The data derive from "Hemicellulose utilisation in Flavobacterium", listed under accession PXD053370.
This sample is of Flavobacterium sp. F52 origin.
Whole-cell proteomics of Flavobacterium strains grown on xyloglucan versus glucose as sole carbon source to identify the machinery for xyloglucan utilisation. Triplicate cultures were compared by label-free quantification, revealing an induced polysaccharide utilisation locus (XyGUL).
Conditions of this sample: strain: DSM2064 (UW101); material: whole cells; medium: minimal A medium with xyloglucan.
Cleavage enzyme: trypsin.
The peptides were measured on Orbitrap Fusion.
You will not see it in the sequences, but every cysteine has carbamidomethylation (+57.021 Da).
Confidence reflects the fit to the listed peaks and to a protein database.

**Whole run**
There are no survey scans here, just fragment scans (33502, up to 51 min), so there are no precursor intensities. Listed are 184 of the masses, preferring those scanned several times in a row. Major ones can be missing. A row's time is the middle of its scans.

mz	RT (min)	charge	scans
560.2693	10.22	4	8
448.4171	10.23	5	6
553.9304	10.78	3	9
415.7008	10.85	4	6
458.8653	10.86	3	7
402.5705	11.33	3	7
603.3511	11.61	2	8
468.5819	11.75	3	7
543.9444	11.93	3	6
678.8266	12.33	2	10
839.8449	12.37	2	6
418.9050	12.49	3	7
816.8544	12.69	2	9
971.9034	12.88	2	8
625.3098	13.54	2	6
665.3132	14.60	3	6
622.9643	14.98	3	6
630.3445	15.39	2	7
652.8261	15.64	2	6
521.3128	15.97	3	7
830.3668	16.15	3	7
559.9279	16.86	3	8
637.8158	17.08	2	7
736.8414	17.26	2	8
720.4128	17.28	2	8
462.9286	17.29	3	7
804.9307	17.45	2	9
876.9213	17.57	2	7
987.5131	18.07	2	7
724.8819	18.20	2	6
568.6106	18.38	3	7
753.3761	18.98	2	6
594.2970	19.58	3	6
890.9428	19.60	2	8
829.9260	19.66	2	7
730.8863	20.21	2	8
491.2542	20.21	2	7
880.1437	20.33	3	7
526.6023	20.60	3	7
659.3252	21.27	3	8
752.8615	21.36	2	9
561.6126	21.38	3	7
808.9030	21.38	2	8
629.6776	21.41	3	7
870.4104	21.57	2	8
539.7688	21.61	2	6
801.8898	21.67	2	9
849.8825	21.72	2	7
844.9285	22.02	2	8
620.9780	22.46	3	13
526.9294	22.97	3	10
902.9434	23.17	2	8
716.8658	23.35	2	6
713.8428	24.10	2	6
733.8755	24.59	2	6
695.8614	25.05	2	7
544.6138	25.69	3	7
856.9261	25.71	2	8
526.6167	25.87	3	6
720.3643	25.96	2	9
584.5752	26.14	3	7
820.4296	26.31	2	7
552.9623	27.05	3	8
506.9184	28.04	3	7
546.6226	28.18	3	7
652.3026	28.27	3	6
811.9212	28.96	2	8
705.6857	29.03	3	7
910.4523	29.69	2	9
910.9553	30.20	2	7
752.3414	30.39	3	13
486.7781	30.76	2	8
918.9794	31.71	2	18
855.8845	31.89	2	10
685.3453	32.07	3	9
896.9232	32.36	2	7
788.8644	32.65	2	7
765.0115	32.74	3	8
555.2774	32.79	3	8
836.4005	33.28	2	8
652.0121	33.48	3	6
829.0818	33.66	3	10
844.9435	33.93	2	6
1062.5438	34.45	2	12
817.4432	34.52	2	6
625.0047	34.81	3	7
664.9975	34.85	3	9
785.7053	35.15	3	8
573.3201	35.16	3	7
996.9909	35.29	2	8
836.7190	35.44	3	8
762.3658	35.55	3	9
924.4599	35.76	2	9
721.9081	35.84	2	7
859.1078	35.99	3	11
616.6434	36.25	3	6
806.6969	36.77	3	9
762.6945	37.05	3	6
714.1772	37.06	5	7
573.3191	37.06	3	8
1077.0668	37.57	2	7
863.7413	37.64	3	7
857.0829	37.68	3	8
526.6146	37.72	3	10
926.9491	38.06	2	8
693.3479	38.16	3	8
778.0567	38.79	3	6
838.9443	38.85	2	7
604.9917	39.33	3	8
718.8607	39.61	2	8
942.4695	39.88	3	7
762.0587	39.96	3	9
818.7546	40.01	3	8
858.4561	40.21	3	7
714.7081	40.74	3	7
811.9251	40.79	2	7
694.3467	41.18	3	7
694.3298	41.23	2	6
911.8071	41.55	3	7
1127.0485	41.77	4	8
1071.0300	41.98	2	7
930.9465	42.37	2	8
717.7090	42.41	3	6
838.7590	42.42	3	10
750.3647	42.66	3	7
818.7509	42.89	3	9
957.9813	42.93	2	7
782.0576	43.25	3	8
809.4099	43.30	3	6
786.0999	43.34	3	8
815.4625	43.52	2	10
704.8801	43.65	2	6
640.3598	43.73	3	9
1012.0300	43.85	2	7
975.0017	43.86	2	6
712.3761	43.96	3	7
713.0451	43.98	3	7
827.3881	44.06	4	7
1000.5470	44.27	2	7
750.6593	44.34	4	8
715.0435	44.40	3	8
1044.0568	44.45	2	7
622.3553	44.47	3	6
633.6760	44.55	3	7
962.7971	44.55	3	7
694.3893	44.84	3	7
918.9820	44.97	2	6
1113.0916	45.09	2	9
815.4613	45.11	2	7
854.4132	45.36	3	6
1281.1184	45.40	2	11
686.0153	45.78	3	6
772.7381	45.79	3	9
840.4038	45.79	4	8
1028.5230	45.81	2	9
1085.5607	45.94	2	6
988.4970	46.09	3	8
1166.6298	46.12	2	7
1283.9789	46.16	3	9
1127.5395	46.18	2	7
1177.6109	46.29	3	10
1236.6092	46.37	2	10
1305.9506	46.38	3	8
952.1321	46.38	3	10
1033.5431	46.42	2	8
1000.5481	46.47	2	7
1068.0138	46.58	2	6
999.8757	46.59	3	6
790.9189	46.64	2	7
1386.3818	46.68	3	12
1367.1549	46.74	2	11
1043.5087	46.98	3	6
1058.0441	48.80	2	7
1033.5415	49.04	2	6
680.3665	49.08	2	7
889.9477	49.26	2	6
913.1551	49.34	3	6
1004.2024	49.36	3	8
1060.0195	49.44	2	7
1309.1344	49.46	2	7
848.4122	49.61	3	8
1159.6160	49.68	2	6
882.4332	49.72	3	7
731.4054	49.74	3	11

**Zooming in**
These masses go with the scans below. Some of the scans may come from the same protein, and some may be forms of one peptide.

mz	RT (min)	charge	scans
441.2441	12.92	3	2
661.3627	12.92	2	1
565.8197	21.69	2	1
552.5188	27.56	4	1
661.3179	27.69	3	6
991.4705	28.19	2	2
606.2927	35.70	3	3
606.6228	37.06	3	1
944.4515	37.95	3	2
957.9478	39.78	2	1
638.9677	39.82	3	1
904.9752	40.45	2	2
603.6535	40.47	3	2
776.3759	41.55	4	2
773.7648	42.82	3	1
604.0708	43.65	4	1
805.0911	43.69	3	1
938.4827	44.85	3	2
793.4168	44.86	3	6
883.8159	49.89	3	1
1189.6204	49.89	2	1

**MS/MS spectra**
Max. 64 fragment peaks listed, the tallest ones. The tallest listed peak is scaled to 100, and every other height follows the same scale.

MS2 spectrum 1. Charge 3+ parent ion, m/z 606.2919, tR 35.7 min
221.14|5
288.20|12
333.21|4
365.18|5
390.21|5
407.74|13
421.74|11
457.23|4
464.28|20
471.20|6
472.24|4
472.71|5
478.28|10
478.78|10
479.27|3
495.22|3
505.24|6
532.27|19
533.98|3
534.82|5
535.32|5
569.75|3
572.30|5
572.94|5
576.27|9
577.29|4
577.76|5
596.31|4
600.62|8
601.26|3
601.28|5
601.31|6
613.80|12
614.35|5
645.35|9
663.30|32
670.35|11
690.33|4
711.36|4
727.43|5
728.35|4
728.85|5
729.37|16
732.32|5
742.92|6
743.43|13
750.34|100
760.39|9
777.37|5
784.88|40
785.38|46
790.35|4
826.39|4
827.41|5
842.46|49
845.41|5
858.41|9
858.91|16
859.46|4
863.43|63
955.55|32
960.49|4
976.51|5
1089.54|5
Call: TFNDIHESLDIEDLR
Probability: 99%
Peak identities: y2 at 288.20, y4 at 532.27, y5 at 645.35, y6 at 760.39, y8 at 960.49, y9 at 1089.54, y10 2+ at 613.80, y11 2+ at 670.35, y13 2+ at 784.88, y14 2+ at 858.41, b6 at 728.35, b8 2+ at 472.71, y8-NH3 2+ at 472.24, b10-H2O 2+ at 577.76, precursor-NH3 3+ at 600.62, DIHE internal at 495.22, y13 2+ iso1 at 785.38, y14 2+ iso1 at 858.91

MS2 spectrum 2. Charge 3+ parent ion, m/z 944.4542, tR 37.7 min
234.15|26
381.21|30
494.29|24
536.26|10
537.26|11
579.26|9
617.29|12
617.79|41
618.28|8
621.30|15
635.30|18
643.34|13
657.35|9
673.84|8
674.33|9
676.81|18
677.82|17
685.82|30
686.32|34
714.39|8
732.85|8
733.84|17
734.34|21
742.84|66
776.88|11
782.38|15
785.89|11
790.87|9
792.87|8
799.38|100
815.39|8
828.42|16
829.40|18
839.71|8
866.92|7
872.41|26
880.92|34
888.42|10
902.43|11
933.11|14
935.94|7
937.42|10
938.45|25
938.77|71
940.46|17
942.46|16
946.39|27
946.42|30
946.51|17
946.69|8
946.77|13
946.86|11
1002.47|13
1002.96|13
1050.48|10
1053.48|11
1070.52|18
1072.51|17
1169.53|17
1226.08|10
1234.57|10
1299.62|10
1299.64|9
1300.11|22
Call: IADNTKPDGEDITNLYQNNGYLFSK with an M+1 precursor
Probability: 90%
Peak identities: y2 at 234.15, y3 at 381.21, y4 at 494.29, y5 at 657.35, y6 at 714.39, y7 at 828.42, y8 at 942.46, y9 at 1070.52, y10 2+ at 617.29, y11 2+ at 673.84, b6 at 643.34, b12 2+ at 635.30, b13 2+ at 685.82, b14 2+ at 742.84, b15 2+ at 799.38, b16 2+ at 880.92, y9-NH3 at 1053.48, b13-H2O 2+ at 676.81, b14-H2O 2+ at 733.84, b14-NH3 2+ at 734.34, b15-NH3 2+ at 790.87, b16-NH3 2+ at 872.41, b17-H2O 2+ at 935.94, b19-NH3 2+ at 1050.48, precursor-NH3 3+ at 938.45, b13 2+ iso1 at 686.32

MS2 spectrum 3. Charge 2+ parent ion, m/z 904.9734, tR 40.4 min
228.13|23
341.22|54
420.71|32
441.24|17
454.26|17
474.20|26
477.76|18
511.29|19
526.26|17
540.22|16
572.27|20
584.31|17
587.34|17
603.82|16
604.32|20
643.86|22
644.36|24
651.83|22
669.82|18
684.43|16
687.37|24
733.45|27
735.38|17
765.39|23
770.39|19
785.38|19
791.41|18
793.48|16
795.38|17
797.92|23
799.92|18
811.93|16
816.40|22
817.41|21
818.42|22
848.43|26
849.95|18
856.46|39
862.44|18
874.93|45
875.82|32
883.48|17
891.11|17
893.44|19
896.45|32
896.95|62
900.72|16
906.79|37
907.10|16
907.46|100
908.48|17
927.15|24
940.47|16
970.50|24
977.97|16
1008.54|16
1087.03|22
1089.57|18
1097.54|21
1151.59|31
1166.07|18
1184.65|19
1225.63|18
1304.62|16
Call: INLIGDDKGGLYLFDR
Probability: 90%
Peak identities: y7 at 883.48, y8 at 940.47, y14 2+ at 791.41, y15 2+ at 848.43, b2 at 228.13, b3 at 341.22, y12-NH3 2+ at 669.82, b9-H2O at 908.48

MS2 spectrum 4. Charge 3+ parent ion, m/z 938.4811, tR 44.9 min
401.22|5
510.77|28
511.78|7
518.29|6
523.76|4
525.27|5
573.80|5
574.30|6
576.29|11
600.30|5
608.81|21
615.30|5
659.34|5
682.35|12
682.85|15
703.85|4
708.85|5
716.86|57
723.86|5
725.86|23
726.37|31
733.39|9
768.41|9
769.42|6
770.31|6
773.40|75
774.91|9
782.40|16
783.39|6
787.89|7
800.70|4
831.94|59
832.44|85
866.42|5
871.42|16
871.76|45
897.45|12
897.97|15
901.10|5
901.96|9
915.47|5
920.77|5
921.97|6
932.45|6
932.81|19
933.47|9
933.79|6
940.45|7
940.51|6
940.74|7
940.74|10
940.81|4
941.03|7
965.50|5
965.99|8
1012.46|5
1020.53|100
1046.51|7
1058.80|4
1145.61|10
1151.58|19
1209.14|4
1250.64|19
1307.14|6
Call: FVVDKDDNLVAFSIVMPSFTEALQK
Probability: 90%
Peak identities: y9 at 1020.53, y9 2+ at 510.77, y10 at 1151.58, y10 2+ at 576.29, y11 at 1250.64, b9 at 1046.51, b9 2+ at 523.76, b11 2+ at 608.81, b12 2+ at 682.35, b13 2+ at 725.86, b14 2+ at 782.40, b15 2+ at 831.94, b16 2+ at 897.45, b11-NH3 2+ at 600.30, b13-H2O 2+ at 716.86, b14-H2O 2+ at 773.40, precursor-NH3 3+ at 932.81, b12 2+ iso1 at 682.85, b13 2+ iso1 at 726.37, b15 2+ iso1 at 832.44

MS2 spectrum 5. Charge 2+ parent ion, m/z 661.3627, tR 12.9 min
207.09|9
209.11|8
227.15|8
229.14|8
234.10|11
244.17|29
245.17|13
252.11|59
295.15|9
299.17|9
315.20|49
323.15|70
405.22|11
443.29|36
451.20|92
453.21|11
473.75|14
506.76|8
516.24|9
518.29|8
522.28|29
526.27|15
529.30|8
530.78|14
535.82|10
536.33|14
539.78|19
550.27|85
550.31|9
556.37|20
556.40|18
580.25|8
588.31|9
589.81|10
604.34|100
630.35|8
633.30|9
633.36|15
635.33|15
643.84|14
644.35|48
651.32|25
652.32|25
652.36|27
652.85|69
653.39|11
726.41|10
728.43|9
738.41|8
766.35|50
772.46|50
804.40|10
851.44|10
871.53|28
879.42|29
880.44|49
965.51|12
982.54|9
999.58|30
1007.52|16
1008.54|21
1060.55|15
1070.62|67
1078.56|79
Call: GGHAQVTDLKAPK
Probability: 99%
Peak identities: y2 at 244.17, y3 at 315.20, y4 at 443.29, y5 at 556.37, y7 at 772.46, y8 at 871.53, y9 at 999.58, y10 at 1070.62, y10 2+ at 535.82, y11 2+ at 604.34, b3 at 252.11, b4 at 323.15, b5 at 451.20, b6 at 550.27, b7 at 651.32, b8 at 766.35, b9 at 879.42, b10 at 1007.52, b11 at 1078.56, b11 2+ at 539.78, b12 2+ at 588.31, y6-H2O at 653.39, y9-NH3 at 982.54, b3-H2O at 234.10, b7-H2O at 633.30, b11-H2O at 1060.55, b11-H2O 2+ at 530.78, a4 at 295.15, a6 at 522.28, a9 at 851.44, precursor-H2O 2+ at 652.36, precursor-NH3 2+ at 652.85

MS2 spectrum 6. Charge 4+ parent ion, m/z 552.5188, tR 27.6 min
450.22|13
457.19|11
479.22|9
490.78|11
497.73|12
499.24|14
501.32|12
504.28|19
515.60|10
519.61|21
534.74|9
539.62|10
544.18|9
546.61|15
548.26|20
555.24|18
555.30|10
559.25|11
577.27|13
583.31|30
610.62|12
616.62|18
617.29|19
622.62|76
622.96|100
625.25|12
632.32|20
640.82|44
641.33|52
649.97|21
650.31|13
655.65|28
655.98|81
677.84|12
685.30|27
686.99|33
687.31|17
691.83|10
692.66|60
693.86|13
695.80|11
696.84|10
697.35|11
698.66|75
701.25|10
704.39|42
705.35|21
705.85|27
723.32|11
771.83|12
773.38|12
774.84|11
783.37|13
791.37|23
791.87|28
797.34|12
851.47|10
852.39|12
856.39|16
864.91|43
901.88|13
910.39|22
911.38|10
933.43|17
Call: IEVHFGDEN(+0.98)GEKFSLNDKK
Probability: 98%
Peak identities: y4 at 504.28, y6 at 704.39, y7 at 851.47, y10 2+ at 583.31, y11 2+ at 640.82, y12 2+ at 705.35, y14 2+ at 791.37, y15 2+ at 864.91, y16 2+ at 933.43, y16 3+ at 622.62, y17 3+ at 655.65, y18 3+ at 698.66, b15 2+ at 852.39, y11-NH3 2+ at 632.32, y12-NH3 2+ at 696.84, y15-NH3 2+ at 856.39, precursor-NH3 4+ at 548.26, y16 3+ iso1 at 622.96, y11 2+ iso1 at 641.33, y12-NH3 2+ iso1 at 697.35, y12 2+ iso1 at 705.85, y14 2+ iso1 at 791.87

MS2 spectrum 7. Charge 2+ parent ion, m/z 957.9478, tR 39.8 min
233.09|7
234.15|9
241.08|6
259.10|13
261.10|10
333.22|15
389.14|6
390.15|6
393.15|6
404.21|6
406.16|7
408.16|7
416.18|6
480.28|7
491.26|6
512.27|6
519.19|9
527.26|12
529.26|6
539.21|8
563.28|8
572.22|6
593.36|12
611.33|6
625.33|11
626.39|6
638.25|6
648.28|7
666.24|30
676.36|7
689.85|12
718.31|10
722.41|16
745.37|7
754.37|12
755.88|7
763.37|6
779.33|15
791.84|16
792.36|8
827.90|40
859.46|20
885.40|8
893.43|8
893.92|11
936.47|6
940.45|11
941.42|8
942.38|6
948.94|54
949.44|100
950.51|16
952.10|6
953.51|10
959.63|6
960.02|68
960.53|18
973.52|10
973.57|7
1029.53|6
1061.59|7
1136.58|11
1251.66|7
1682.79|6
Call: EMFEELYNHELFVSK
Probability: 99%
Peak identities: y2 at 234.15, y3 at 333.22, y4 at 480.28, y5 at 593.36, y6 at 722.41, y7 at 859.46, y8 at 973.52, y9 at 1136.58, y10 2+ at 625.33, y11 2+ at 689.85, y12 2+ at 754.37, y13 2+ at 827.90, y14 2+ at 893.43, b3 at 408.16, b5 at 666.24, b6 at 779.33, b7 at 942.38, b11 2+ at 718.31, b12 2+ at 791.84, y12-H2O 2+ at 745.37, b3-H2O at 390.15, b4-H2O at 519.19, a2 at 233.09, a5 at 638.25, precursor-H2O 2+ at 948.94, precursor-NH3 2+ at 949.44, FEE internal at 406.16, HELF internal at 527.26

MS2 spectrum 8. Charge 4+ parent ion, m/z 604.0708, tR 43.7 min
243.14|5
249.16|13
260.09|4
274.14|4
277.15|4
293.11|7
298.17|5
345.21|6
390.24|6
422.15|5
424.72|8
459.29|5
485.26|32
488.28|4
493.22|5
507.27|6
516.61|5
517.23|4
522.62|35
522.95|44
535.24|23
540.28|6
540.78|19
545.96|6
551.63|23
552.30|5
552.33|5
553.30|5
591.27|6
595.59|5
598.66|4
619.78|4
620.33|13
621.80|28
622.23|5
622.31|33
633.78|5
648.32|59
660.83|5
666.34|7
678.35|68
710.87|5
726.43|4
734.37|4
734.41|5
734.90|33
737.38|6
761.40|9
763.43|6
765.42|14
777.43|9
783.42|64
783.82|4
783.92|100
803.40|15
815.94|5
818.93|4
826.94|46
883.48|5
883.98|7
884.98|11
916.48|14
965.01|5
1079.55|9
Call: IIEEYISPIIYYLHDKFEK
Probability: 99%
Peak identities: y5 at 666.34, y6 at 803.40, y7 at 916.48, y8 at 1079.55, y8 2+ at 540.28, y9 2+ at 621.80, y10 2+ at 678.35, y11 2+ at 734.90, y12 2+ at 783.42, y12 3+ at 522.62, y13 2+ at 826.94, y13 3+ at 551.63, y14 2+ at 883.48, y15 2+ at 965.01, b4 at 485.26, b5 at 648.32, b6 at 761.40, a5 at 620.33, YI-CO internal at 249.16, YI internal at 277.15, EY internal at 293.11, ISP internal at 298.17, IIY internal at 390.24, EEY internal at 422.15, IEEY internal at 535.24, y12 3+ iso1 at 522.95, y9 2+ iso1 at 622.31, y12 2+ iso1 at 783.92, y14 2+ iso1 at 883.98

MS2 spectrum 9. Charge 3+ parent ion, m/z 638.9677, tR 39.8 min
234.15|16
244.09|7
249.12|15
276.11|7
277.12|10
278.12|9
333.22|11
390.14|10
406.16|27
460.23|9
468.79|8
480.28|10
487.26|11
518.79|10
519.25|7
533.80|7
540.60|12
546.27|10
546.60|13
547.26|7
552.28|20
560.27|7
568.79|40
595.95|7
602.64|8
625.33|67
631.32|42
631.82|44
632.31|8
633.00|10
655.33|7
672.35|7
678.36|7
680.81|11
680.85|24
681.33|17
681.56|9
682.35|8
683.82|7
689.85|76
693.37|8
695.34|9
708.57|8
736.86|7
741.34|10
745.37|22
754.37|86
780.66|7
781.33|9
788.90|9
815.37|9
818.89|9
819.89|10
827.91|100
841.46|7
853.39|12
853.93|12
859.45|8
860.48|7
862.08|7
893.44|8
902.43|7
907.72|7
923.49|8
The same neutral mass as scan 7, in a different charge state and at about the same time. Recurring here: scan 7's y3, y4, y7, y10 2+, y11 2+, y12 2+, y13 2+ and y14 2+.
Call: EMFEELYNHELFVSK
Probability: 99%
Peak identities: y2 at 234.15, y3 at 333.22, y4 at 480.28, y7 at 859.45, y8 2+ at 487.26, y9 2+ at 568.79, y10 2+ at 625.33, y11 2+ at 689.85, y12 2+ at 754.37, y13 2+ at 827.91, y14 2+ at 893.44, y7-H2O at 841.46, y9-NH3 2+ at 560.27, y11-H2O 2+ at 680.85, y11-NH3 2+ at 681.33, y12-H2O 2+ at 745.37, y13-H2O 2+ at 818.89, b3-H2O at 390.14, FEE internal at 406.16, FEEL internal at 519.25

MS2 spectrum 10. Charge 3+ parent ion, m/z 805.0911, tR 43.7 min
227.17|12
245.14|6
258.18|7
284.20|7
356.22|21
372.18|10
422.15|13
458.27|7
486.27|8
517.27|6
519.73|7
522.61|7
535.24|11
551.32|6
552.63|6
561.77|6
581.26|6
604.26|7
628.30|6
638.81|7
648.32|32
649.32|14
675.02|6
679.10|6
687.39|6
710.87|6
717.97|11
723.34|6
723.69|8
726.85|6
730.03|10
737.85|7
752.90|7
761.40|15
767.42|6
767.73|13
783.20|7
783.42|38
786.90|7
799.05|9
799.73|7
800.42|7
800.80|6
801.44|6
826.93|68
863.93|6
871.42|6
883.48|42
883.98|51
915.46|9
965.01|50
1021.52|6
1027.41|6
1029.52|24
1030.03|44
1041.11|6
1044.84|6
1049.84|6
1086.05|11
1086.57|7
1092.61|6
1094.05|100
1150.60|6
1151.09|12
The same neutral mass as scan 8, in a different charge state and at about the same time. The peaks in common include scan 8's b5, b6, y12 2+, y13 2+, y14 2+ and y15 2+.
Call: IIEEYISPIIYYLHDKFEK
Probability: 90%
Peak identities: y4 at 551.32, y12 2+ at 783.42, y13 2+ at 826.93, y14 2+ at 883.48, y15 2+ at 965.01, y16 2+ at 1029.52, y17 2+ at 1094.05, y18 2+ at 1150.60, b2 at 227.17, b3 at 356.22, b5 at 648.32, b6 at 761.40, y5-NH3 at 649.32, IEE internal at 372.18, EEY internal at 422.15, IEEY internal at 535.24, y14 2+ iso1 at 883.98, y16 2+ iso1 at 1030.03, y18 2+ iso1 at 1151.09

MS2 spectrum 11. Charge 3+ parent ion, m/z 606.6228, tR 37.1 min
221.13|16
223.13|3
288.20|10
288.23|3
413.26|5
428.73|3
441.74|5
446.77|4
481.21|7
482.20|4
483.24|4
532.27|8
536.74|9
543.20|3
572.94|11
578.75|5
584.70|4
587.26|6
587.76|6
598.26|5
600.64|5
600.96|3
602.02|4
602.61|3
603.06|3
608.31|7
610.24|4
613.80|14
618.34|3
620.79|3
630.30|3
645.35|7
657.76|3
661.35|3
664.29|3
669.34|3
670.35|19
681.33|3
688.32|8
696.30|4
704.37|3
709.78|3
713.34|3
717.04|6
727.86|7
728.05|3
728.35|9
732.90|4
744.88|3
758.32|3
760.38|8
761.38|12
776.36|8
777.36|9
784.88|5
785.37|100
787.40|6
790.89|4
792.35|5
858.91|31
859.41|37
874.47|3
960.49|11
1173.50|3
Compared with scan 1, the neutral mass is about 0.99 Da heavier. Shared peaks include that scan's y2, y4, y5, y6, y8, y10 2+ and y11 2+. Moved by the same mass, divided by the ion's charge: scan 1's y13 2+ to 785.37, y14 2+ to 858.91.
Call: TFN(+0.98)DIHESLDIEDLR
Probability: 98%
Peak identities: y2 at 288.20, y4 at 532.27, y5 at 645.35, y6 at 760.38, y8 at 960.49, y10 2+ at 613.80, y11 2+ at 670.35, y12 2+ at 727.86, y13 2+ at 785.37, y14 2+ at 858.91, y14 3+ at 572.94, b10 at 1173.50, b10 2+ at 587.26, y7-NH3 2+ at 428.73, y11-H2O 2+ at 661.35, y13-H2O 2+ at 776.36, b10-NH3 2+ at 578.75, a2 at 221.13, b10 2+ iso1 at 587.76, y12 2+ iso1 at 728.35

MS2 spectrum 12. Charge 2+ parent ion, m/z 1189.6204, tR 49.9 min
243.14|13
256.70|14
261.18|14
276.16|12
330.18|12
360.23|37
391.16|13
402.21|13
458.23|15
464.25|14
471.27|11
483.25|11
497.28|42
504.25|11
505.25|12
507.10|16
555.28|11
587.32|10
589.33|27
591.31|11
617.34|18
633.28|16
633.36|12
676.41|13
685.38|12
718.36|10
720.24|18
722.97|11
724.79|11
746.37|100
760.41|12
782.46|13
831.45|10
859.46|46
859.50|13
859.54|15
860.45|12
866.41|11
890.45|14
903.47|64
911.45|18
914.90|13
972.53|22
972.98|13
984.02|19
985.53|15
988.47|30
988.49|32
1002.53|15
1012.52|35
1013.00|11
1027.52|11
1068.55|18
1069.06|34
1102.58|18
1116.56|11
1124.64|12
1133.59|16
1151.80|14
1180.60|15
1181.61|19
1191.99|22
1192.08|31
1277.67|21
Call: IEIGGFEILEGAFVGSYVHVNK
Probability: 99%
Peak identities: y3 at 360.23, y4 at 497.28, y8 at 903.47, y9 at 1002.53, y12 at 1277.67, y14 2+ at 760.41, y20 2+ at 1068.55, b2 at 243.14, b6 at 617.34, b7 at 746.37, b8 at 859.46, b9 at 972.53, b21 2+ at 1116.56, y9-NH3 at 985.53, a6 at 589.33, precursor-H2O 2+ at 1180.60, GGFE internal at 391.16, y20 2+ iso1 at 1069.06

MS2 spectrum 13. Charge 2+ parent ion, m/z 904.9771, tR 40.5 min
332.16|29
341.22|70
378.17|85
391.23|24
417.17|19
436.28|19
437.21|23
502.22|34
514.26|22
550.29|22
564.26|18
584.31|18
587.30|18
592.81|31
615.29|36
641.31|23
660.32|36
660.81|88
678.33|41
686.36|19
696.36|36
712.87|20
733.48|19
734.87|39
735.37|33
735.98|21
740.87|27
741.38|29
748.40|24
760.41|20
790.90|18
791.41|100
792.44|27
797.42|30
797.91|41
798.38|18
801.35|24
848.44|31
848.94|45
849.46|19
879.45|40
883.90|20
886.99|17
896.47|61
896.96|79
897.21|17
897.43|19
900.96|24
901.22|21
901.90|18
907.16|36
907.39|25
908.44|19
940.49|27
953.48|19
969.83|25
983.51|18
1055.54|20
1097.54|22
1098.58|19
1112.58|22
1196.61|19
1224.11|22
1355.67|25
The same precursor as scan 3 and at about the same time. Recurring here: that scan's b3, y8, y14 2+ and y15 2+.
Call: INLIGDDKGGLYLFDR
Probability: 99%
Peak identities: y3 at 437.21, y4 at 550.29, y8 at 940.49, y12 at 1355.67, y12 2+ at 678.33, y13 2+ at 734.87, y14 2+ at 791.41, y15 2+ at 848.44, b3 at 341.22, b7 at 741.38, b10 at 983.51, b14 2+ at 760.41, y11-NH3 2+ at 641.31, b4-H2O at 436.28, precursor-NH3 2+ at 896.47, y15 2+ iso1 at 848.94, precursor-NH3 2+ iso1 at 896.96

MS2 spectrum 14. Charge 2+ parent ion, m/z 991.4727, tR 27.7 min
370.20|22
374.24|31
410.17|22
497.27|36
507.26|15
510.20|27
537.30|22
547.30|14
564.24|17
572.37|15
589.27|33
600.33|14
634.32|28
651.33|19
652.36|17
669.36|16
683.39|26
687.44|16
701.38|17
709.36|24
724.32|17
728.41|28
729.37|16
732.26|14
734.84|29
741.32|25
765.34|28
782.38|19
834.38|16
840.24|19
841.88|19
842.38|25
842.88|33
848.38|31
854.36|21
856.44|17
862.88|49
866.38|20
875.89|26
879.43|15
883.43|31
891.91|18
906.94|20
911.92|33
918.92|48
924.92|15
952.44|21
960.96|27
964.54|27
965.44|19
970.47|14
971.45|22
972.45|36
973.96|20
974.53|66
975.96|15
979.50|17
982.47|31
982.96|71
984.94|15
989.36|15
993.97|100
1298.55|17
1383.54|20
Call: VTVGGTHGFDQTMNYNLK
Probability: 90%
Peak identities: y3 at 374.24, y4 at 537.30, y6 at 782.38, y7 at 883.43, y15 2+ at 841.88, b8 at 709.36, b9 at 856.44, b10 at 971.45, y5-NH3 at 634.32, b6-H2O at 497.27, precursor-H2O 2+ at 982.47, precursor-NH3 2+ at 982.96, TMNY internal at 510.20, y15 2+ iso1 at 842.38, y15 2+ iso2 at 842.88

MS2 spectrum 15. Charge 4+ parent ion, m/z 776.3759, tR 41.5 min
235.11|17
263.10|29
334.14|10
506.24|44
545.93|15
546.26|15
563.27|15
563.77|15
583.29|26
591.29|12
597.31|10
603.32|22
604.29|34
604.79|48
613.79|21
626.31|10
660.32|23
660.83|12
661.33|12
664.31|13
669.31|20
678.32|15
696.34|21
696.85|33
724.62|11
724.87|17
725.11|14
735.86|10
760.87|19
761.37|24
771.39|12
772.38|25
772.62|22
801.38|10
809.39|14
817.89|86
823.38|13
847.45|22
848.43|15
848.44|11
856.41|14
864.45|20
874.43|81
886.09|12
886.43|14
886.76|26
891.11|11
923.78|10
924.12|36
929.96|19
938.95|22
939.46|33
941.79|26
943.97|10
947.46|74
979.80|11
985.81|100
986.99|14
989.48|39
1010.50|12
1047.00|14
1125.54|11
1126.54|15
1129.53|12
Call: FDAIRPFYDTEINEALHDVVNHPMMK
Probability: 99%
Peak identities: y4 at 506.24, y7 at 856.41, y10 2+ at 604.29, y11 2+ at 660.83, y12 2+ at 696.34, y13 2+ at 760.87, y14 2+ at 817.89, y15 2+ at 874.43, y15 3+ at 583.29, y16 2+ at 938.95, y16 3+ at 626.31, y17 2+ at 989.48, y18 2+ at 1047.00, y22 3+ at 886.09, y23 3+ at 923.78, y24 3+ at 947.46, y25 3+ at 985.81, b2 at 263.10, b3 at 334.14, b5 at 603.32, b7 at 847.45, b8 at 1010.50, b9 at 1125.54, b9 2+ at 563.27, b10 2+ at 613.79, b11 2+ at 678.32, y14-NH3 2+ at 809.39, y16-H2O 2+ at 929.96, b10-H2O 2+ at 604.79, b11-H2O 2+ at 669.31, b16-H2O 2+ at 939.46, a2 at 235.11, y11 2+ iso1 at 661.33, y12 2+ iso1 at 696.85, y13 2+ iso1 at 761.37, b9 iso1 at 1126.54

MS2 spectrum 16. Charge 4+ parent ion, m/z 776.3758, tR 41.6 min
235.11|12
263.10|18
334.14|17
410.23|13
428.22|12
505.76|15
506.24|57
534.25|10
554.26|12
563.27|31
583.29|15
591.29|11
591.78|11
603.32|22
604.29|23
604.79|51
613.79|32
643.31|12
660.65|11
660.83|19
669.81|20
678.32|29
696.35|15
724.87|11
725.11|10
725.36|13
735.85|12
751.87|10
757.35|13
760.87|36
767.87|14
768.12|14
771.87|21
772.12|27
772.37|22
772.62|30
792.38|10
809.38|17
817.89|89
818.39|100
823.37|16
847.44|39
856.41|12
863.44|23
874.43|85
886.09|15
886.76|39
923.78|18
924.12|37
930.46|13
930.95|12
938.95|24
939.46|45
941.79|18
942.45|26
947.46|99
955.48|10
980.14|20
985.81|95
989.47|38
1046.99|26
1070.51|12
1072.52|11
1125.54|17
The same precursor as scan 15 and at about the same time. Shared peaks include that scan's y15 3+, y16 2+, y17 2+, y18 2+, y22 3+, y23 3+, y24 3+ and y25 3+.
Call: FDAIRPFYDTEINEALHDVVNHPMMK
Probability: 99%
Peak identities: y4 at 506.24, y5 at 643.31, y6 at 757.35, y7 at 856.41, y8 at 955.48, y9 at 1070.51, y10 2+ at 604.29, y11 2+ at 660.83, y12 2+ at 696.35, y13 2+ at 760.87, y14 2+ at 817.89, y15 2+ at 874.43, y15 3+ at 583.29, y16 2+ at 938.95, y17 2+ at 989.47, y18 2+ at 1046.99, y22 3+ at 886.09, y23 3+ at 923.78, y24 3+ at 947.46, y25 3+ at 985.81, b2 at 263.10, b3 at 334.14, b5 at 603.32, b7 at 847.44, b8 2+ at 505.76, b9 at 1125.54, b9 2+ at 563.27, b10 2+ at 613.79, b11 2+ at 678.32, b24 3+ at 942.45, y13-H2O 2+ at 751.87, y14-NH3 2+ at 809.38, b9-H2O 2+ at 554.26, b10-H2O 2+ at 604.79, b11-NH3 2+ at 669.81, b16-H2O 2+ at 939.46, a2 at 235.11, precursor-H2O 4+ at 771.87, precursor-NH3 4+ at 772.12, precursor-NH3 4+ iso1 at 772.37, precursor-NH3 4+ iso2 at 772.62, y14 2+ iso1 at 818.39, y23 3+ iso1 at 924.12

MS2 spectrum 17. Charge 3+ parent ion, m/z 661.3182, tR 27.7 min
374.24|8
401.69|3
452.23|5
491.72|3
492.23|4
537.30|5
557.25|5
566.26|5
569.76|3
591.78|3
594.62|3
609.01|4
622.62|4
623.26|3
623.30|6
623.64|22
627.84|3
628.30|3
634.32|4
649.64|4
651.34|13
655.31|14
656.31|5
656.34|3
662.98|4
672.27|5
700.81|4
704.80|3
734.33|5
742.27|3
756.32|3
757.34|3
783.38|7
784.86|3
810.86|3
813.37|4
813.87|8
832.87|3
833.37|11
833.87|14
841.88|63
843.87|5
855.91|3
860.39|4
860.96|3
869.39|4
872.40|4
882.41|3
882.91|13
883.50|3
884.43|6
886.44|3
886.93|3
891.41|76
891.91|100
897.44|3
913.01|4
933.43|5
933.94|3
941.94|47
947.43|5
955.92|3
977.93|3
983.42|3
Same neutral mass as scan 14, in a different charge state and at about the same time. Shared peaks include that scan's y3, y4 and y15 2+.
Call: VTVGGTHGFDQTMNYNLK
Probability: 99%
Peak identities: y3 at 374.24, y4 at 537.30, y5 at 651.34, y12 2+ at 734.33, y13 2+ at 784.86, y14 2+ at 813.37, y15 2+ at 841.88, y16 2+ at 891.41, y17 2+ at 941.94, y10-H2O 2+ at 628.30, y15-H2O 2+ at 832.87, y15-NH3 2+ at 833.37, y16-H2O 2+ at 882.41, y16-NH3 2+ at 882.91, y17-NH3 2+ at 933.43, b7-H2O at 634.32, b12-H2O 2+ at 591.78, precursor-H2O 3+ at 655.31, y15-NH3 2+ iso1 at 833.87, y16 2+ iso1 at 891.91

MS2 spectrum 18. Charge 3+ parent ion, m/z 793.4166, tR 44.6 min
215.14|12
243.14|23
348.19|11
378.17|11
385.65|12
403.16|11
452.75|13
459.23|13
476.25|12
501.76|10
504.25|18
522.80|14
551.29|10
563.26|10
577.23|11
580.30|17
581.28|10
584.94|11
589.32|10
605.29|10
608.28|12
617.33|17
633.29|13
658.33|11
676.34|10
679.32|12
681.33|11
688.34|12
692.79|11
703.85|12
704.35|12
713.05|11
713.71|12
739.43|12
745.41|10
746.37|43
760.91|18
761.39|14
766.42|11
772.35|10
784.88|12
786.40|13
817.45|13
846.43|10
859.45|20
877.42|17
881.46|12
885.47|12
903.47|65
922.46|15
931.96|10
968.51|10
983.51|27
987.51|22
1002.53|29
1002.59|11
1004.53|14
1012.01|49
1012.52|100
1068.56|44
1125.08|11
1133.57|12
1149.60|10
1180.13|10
Same neutral mass as scan 12, at another charge, but 5 min earlier. The peaks in common include scan 12's b2, b6, b7, b8, y8, y9 and y20 2+.
Call: IEIGGFEILEGAFVGSYVHVNK
Probability: 99%
Peak identities: y7 at 846.43, y8 at 903.47, y9 at 1002.53, y9 2+ at 501.76, y10 at 1149.60, y13 2+ at 703.85, y16 2+ at 881.46, y18 2+ at 983.51, y19 2+ at 1012.01, y20 2+ at 1068.56, b2 at 243.14, b6 at 617.33, b7 at 746.37, b8 at 859.45, y8-H2O at 885.47, a2 at 215.14, y13 2+ iso1 at 704.35, y19 2+ iso1 at 1012.52

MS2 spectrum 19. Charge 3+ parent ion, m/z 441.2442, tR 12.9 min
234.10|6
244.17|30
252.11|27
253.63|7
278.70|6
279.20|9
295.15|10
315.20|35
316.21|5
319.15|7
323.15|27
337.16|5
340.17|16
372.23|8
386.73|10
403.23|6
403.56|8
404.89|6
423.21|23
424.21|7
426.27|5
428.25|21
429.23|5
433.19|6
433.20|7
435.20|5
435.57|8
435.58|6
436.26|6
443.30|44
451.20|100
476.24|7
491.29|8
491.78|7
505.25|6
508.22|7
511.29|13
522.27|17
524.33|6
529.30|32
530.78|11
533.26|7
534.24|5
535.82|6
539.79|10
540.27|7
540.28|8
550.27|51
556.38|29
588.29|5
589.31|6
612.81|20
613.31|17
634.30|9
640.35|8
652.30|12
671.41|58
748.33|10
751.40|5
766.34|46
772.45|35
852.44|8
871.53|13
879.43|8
Same neutral mass as scan 5, at another charge and at about the same time. Recurring here: scan 5's b11 2+, y2, y3, y4, y5, y7, y8 and y10 2+.
Call: GGHAQVTDLKAPK
Probability: 99%
Peak identities: y2 at 244.17, y3 at 315.20, y4 at 443.30, y5 at 556.38, y5 2+ at 278.70, y6 at 671.41, y7 at 772.45, y7 2+ at 386.73, y8 at 871.53, y8 2+ at 436.26, y10 2+ at 535.82, b3 at 252.11, b4 at 323.15, b5 at 451.20, b6 at 550.27, b8 at 766.34, b9 at 879.43, b11 2+ at 539.79, y4-NH3 at 426.27, y9-H2O 2+ at 491.29, y9-NH3 2+ at 491.78, b3-H2O at 234.10, b5-H2O at 433.19, b7-NH3 at 634.30, b8-H2O at 748.33, b11-H2O 2+ at 530.78, a5 at 423.21, a6 at 522.27, precursor-NH3 3+ at 435.57, HAQ internal at 337.16, DLKA internal at 428.25, VTDL internal at 429.23

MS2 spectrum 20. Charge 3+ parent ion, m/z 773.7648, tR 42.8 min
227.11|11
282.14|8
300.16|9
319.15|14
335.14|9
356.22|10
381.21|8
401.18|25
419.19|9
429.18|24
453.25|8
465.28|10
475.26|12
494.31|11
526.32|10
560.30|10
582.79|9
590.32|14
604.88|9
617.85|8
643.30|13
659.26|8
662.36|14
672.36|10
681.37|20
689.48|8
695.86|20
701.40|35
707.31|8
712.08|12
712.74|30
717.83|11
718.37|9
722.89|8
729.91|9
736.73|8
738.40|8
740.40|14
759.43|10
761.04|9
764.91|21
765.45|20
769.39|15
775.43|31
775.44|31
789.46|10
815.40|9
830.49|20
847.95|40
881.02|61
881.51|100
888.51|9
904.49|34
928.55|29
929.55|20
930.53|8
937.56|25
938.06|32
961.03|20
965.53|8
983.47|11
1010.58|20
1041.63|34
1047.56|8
Call: EAVVLLSQIESTDKELYLLR
Probability: 90%
Peak identities: y12 2+ at 740.40, y14 2+ at 847.95, y15 2+ at 904.49, y16 2+ at 961.03, y17 2+ at 1010.58, b3 at 300.16, y6-NH3 at 789.46, b3-H2O at 282.14, b4-H2O at 381.21, b5-H2O at 494.31

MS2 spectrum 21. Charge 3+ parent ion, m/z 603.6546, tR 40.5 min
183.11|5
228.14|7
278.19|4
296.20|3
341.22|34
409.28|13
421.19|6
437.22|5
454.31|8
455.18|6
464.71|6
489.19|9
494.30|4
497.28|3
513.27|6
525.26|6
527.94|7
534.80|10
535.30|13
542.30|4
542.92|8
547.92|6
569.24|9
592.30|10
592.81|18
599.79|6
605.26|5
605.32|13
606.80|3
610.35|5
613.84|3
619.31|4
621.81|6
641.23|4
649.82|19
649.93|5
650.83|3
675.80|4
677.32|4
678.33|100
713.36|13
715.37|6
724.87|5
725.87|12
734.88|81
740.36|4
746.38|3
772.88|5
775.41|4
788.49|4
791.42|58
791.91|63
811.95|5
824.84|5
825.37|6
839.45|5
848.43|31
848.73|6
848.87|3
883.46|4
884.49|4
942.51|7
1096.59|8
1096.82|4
Same neutral mass as scan 13, in a different charge state and at about the same time. The peaks in common include scan 13's b3, y3, y12 2+, y13 2+, y14 2+ and y15 2+.
Call: INLIGDDKGGLYLFDR
Probability: 99%
Peak identities: y3 at 437.22, y5 at 713.36, y7 at 883.46, y9 2+ at 534.80, y10 2+ at 592.30, y11 2+ at 649.82, y12 2+ at 678.33, y13 2+ at 734.88, y14 2+ at 791.42, y14 3+ at 527.94, y15 2+ at 848.43, b2 at 228.14, b3 at 341.22, b4 at 454.31, b11 at 1096.59, y13-H2O 2+ at 725.87, y15-H2O 2+ at 839.45, b5-NH3 at 494.30, b12-NH3 2+ at 621.81, y9 2+ iso1 at 535.30, y14 2+ iso1 at 791.91

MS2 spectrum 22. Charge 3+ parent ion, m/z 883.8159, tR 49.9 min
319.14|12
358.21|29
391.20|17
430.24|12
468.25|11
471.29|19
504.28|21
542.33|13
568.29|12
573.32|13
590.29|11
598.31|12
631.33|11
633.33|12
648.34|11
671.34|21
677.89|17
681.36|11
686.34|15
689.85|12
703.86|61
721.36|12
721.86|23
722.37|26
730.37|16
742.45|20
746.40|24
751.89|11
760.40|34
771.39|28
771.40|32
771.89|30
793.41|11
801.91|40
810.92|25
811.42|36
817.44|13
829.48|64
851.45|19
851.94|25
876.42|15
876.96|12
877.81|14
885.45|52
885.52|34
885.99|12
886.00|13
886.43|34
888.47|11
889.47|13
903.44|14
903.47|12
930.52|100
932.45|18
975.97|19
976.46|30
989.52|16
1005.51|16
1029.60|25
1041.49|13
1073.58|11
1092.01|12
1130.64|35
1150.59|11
Call: GGLYLFDRDIQQLTVTSSIAINPK
Probability: 99%
Peak identities: y3 at 358.21, y4 at 471.29, y5 at 542.33, y7 at 742.45, y8 at 829.48, y9 at 930.52, y10 at 1029.60, y11 at 1130.64, y19 2+ at 1073.58, b4 at 391.20, b5 at 504.28, b10 at 1150.59, b12 2+ at 703.86, b13 2+ at 760.40, b14 2+ at 810.92, b6-H2O at 633.33, b13-NH3 2+ at 751.89, b14-H2O 2+ at 801.91, b15-H2O 2+ at 851.45, b15-NH3 2+ at 851.94, precursor-H2O 3+ at 877.81, b14 2+ iso1 at 811.42

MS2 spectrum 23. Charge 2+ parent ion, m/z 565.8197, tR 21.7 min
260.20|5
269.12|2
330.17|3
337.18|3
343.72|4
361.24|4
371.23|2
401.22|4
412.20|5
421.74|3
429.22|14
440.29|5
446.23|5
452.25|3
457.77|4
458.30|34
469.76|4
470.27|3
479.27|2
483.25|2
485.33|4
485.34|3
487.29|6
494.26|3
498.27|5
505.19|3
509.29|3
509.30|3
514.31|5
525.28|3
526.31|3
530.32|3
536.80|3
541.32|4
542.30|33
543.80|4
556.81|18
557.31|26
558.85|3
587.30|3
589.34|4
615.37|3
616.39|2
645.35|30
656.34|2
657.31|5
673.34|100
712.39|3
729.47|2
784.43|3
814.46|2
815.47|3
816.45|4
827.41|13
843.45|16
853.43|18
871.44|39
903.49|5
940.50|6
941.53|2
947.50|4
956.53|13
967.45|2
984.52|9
Call: RGNTLMPTLK
Probability: 99%
Peak identities: y2 at 260.20, y3 at 361.24, y4 at 458.30, y5 at 589.34, b4 at 429.22, b5 at 542.30, b6 at 673.34, b6 2+ at 337.18, b8 at 871.44, b9 at 984.52, y4-H2O at 440.29, y9-H2O at 956.53, b4-NH3 at 412.20, b5-NH3 at 525.28, b8-H2O at 853.43, a4 at 401.22, a6 at 645.35, a8 at 843.45, precursor-H2O 2+ at 556.81, precursor-NH3 2+ at 557.31

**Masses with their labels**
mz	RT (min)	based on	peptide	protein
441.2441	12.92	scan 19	GGHAQVTDLKAPK	Ferritin (A0A1G5C9Q7)
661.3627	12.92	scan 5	GGHAQVTDLKAPK	Ferritin (A0A1G5C9Q7)
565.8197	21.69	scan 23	RGNTLMPTLK	-
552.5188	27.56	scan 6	IEVHFGDEN(+0.98)GEKFSLNDKK	-
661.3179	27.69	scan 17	VTVGGTHGFDQTMNYNLK	-
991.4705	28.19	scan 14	VTVGGTHGFDQTMNYNLK	-
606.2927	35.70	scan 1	TFNDIHESLDIEDLR	-
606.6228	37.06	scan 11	TFN(+0.98)DIHESLDIEDLR	-
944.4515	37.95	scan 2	IADNTKPDGEDITNLYQNNGYLFSK with an M+1 precursor	-
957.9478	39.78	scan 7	EMFEELYNHELFVSK	Ferritin (A0A1G5C9Q7)
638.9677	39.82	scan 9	EMFEELYNHELFVSK	Ferritin (A0A1G5C9Q7)
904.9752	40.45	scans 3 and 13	INLIGDDKGGLYLFDR	Ferritin (A0A1G5C9Q7)
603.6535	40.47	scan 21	INLIGDDKGGLYLFDR	Ferritin (A0A1G5C9Q7)
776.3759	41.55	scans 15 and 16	FDAIRPFYDTEINEALHDVVNHPMMK	-
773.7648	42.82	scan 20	EAVVLLSQIESTDKELYLLR	-
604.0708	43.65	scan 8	IIEEYISPIIYYLHDKFEK	-
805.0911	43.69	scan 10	IIEEYISPIIYYLHDKFEK	-
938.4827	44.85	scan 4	FVVDKDDNLVAFSIVMPSFTEALQK	-
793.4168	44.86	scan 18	IEIGGFEILEGAFVGSYVHVNK	-
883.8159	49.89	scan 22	GGLYLFDRDIQQLTVTSSIAINPK	Ferritin (A0A1G5C9Q7)
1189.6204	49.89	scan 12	IEIGGFEILEGAFVGSYVHVNK	-

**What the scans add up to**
- Scans 3, 5, 7, 9, 13, 19, 21 and 22: 4 peptides of Ferritin (ftnA_1, A0A1G5C9Q7, Flavobacterium anhuiense). These scans cover residues 65-77, 85-99 and 141-172 of its 172 residues.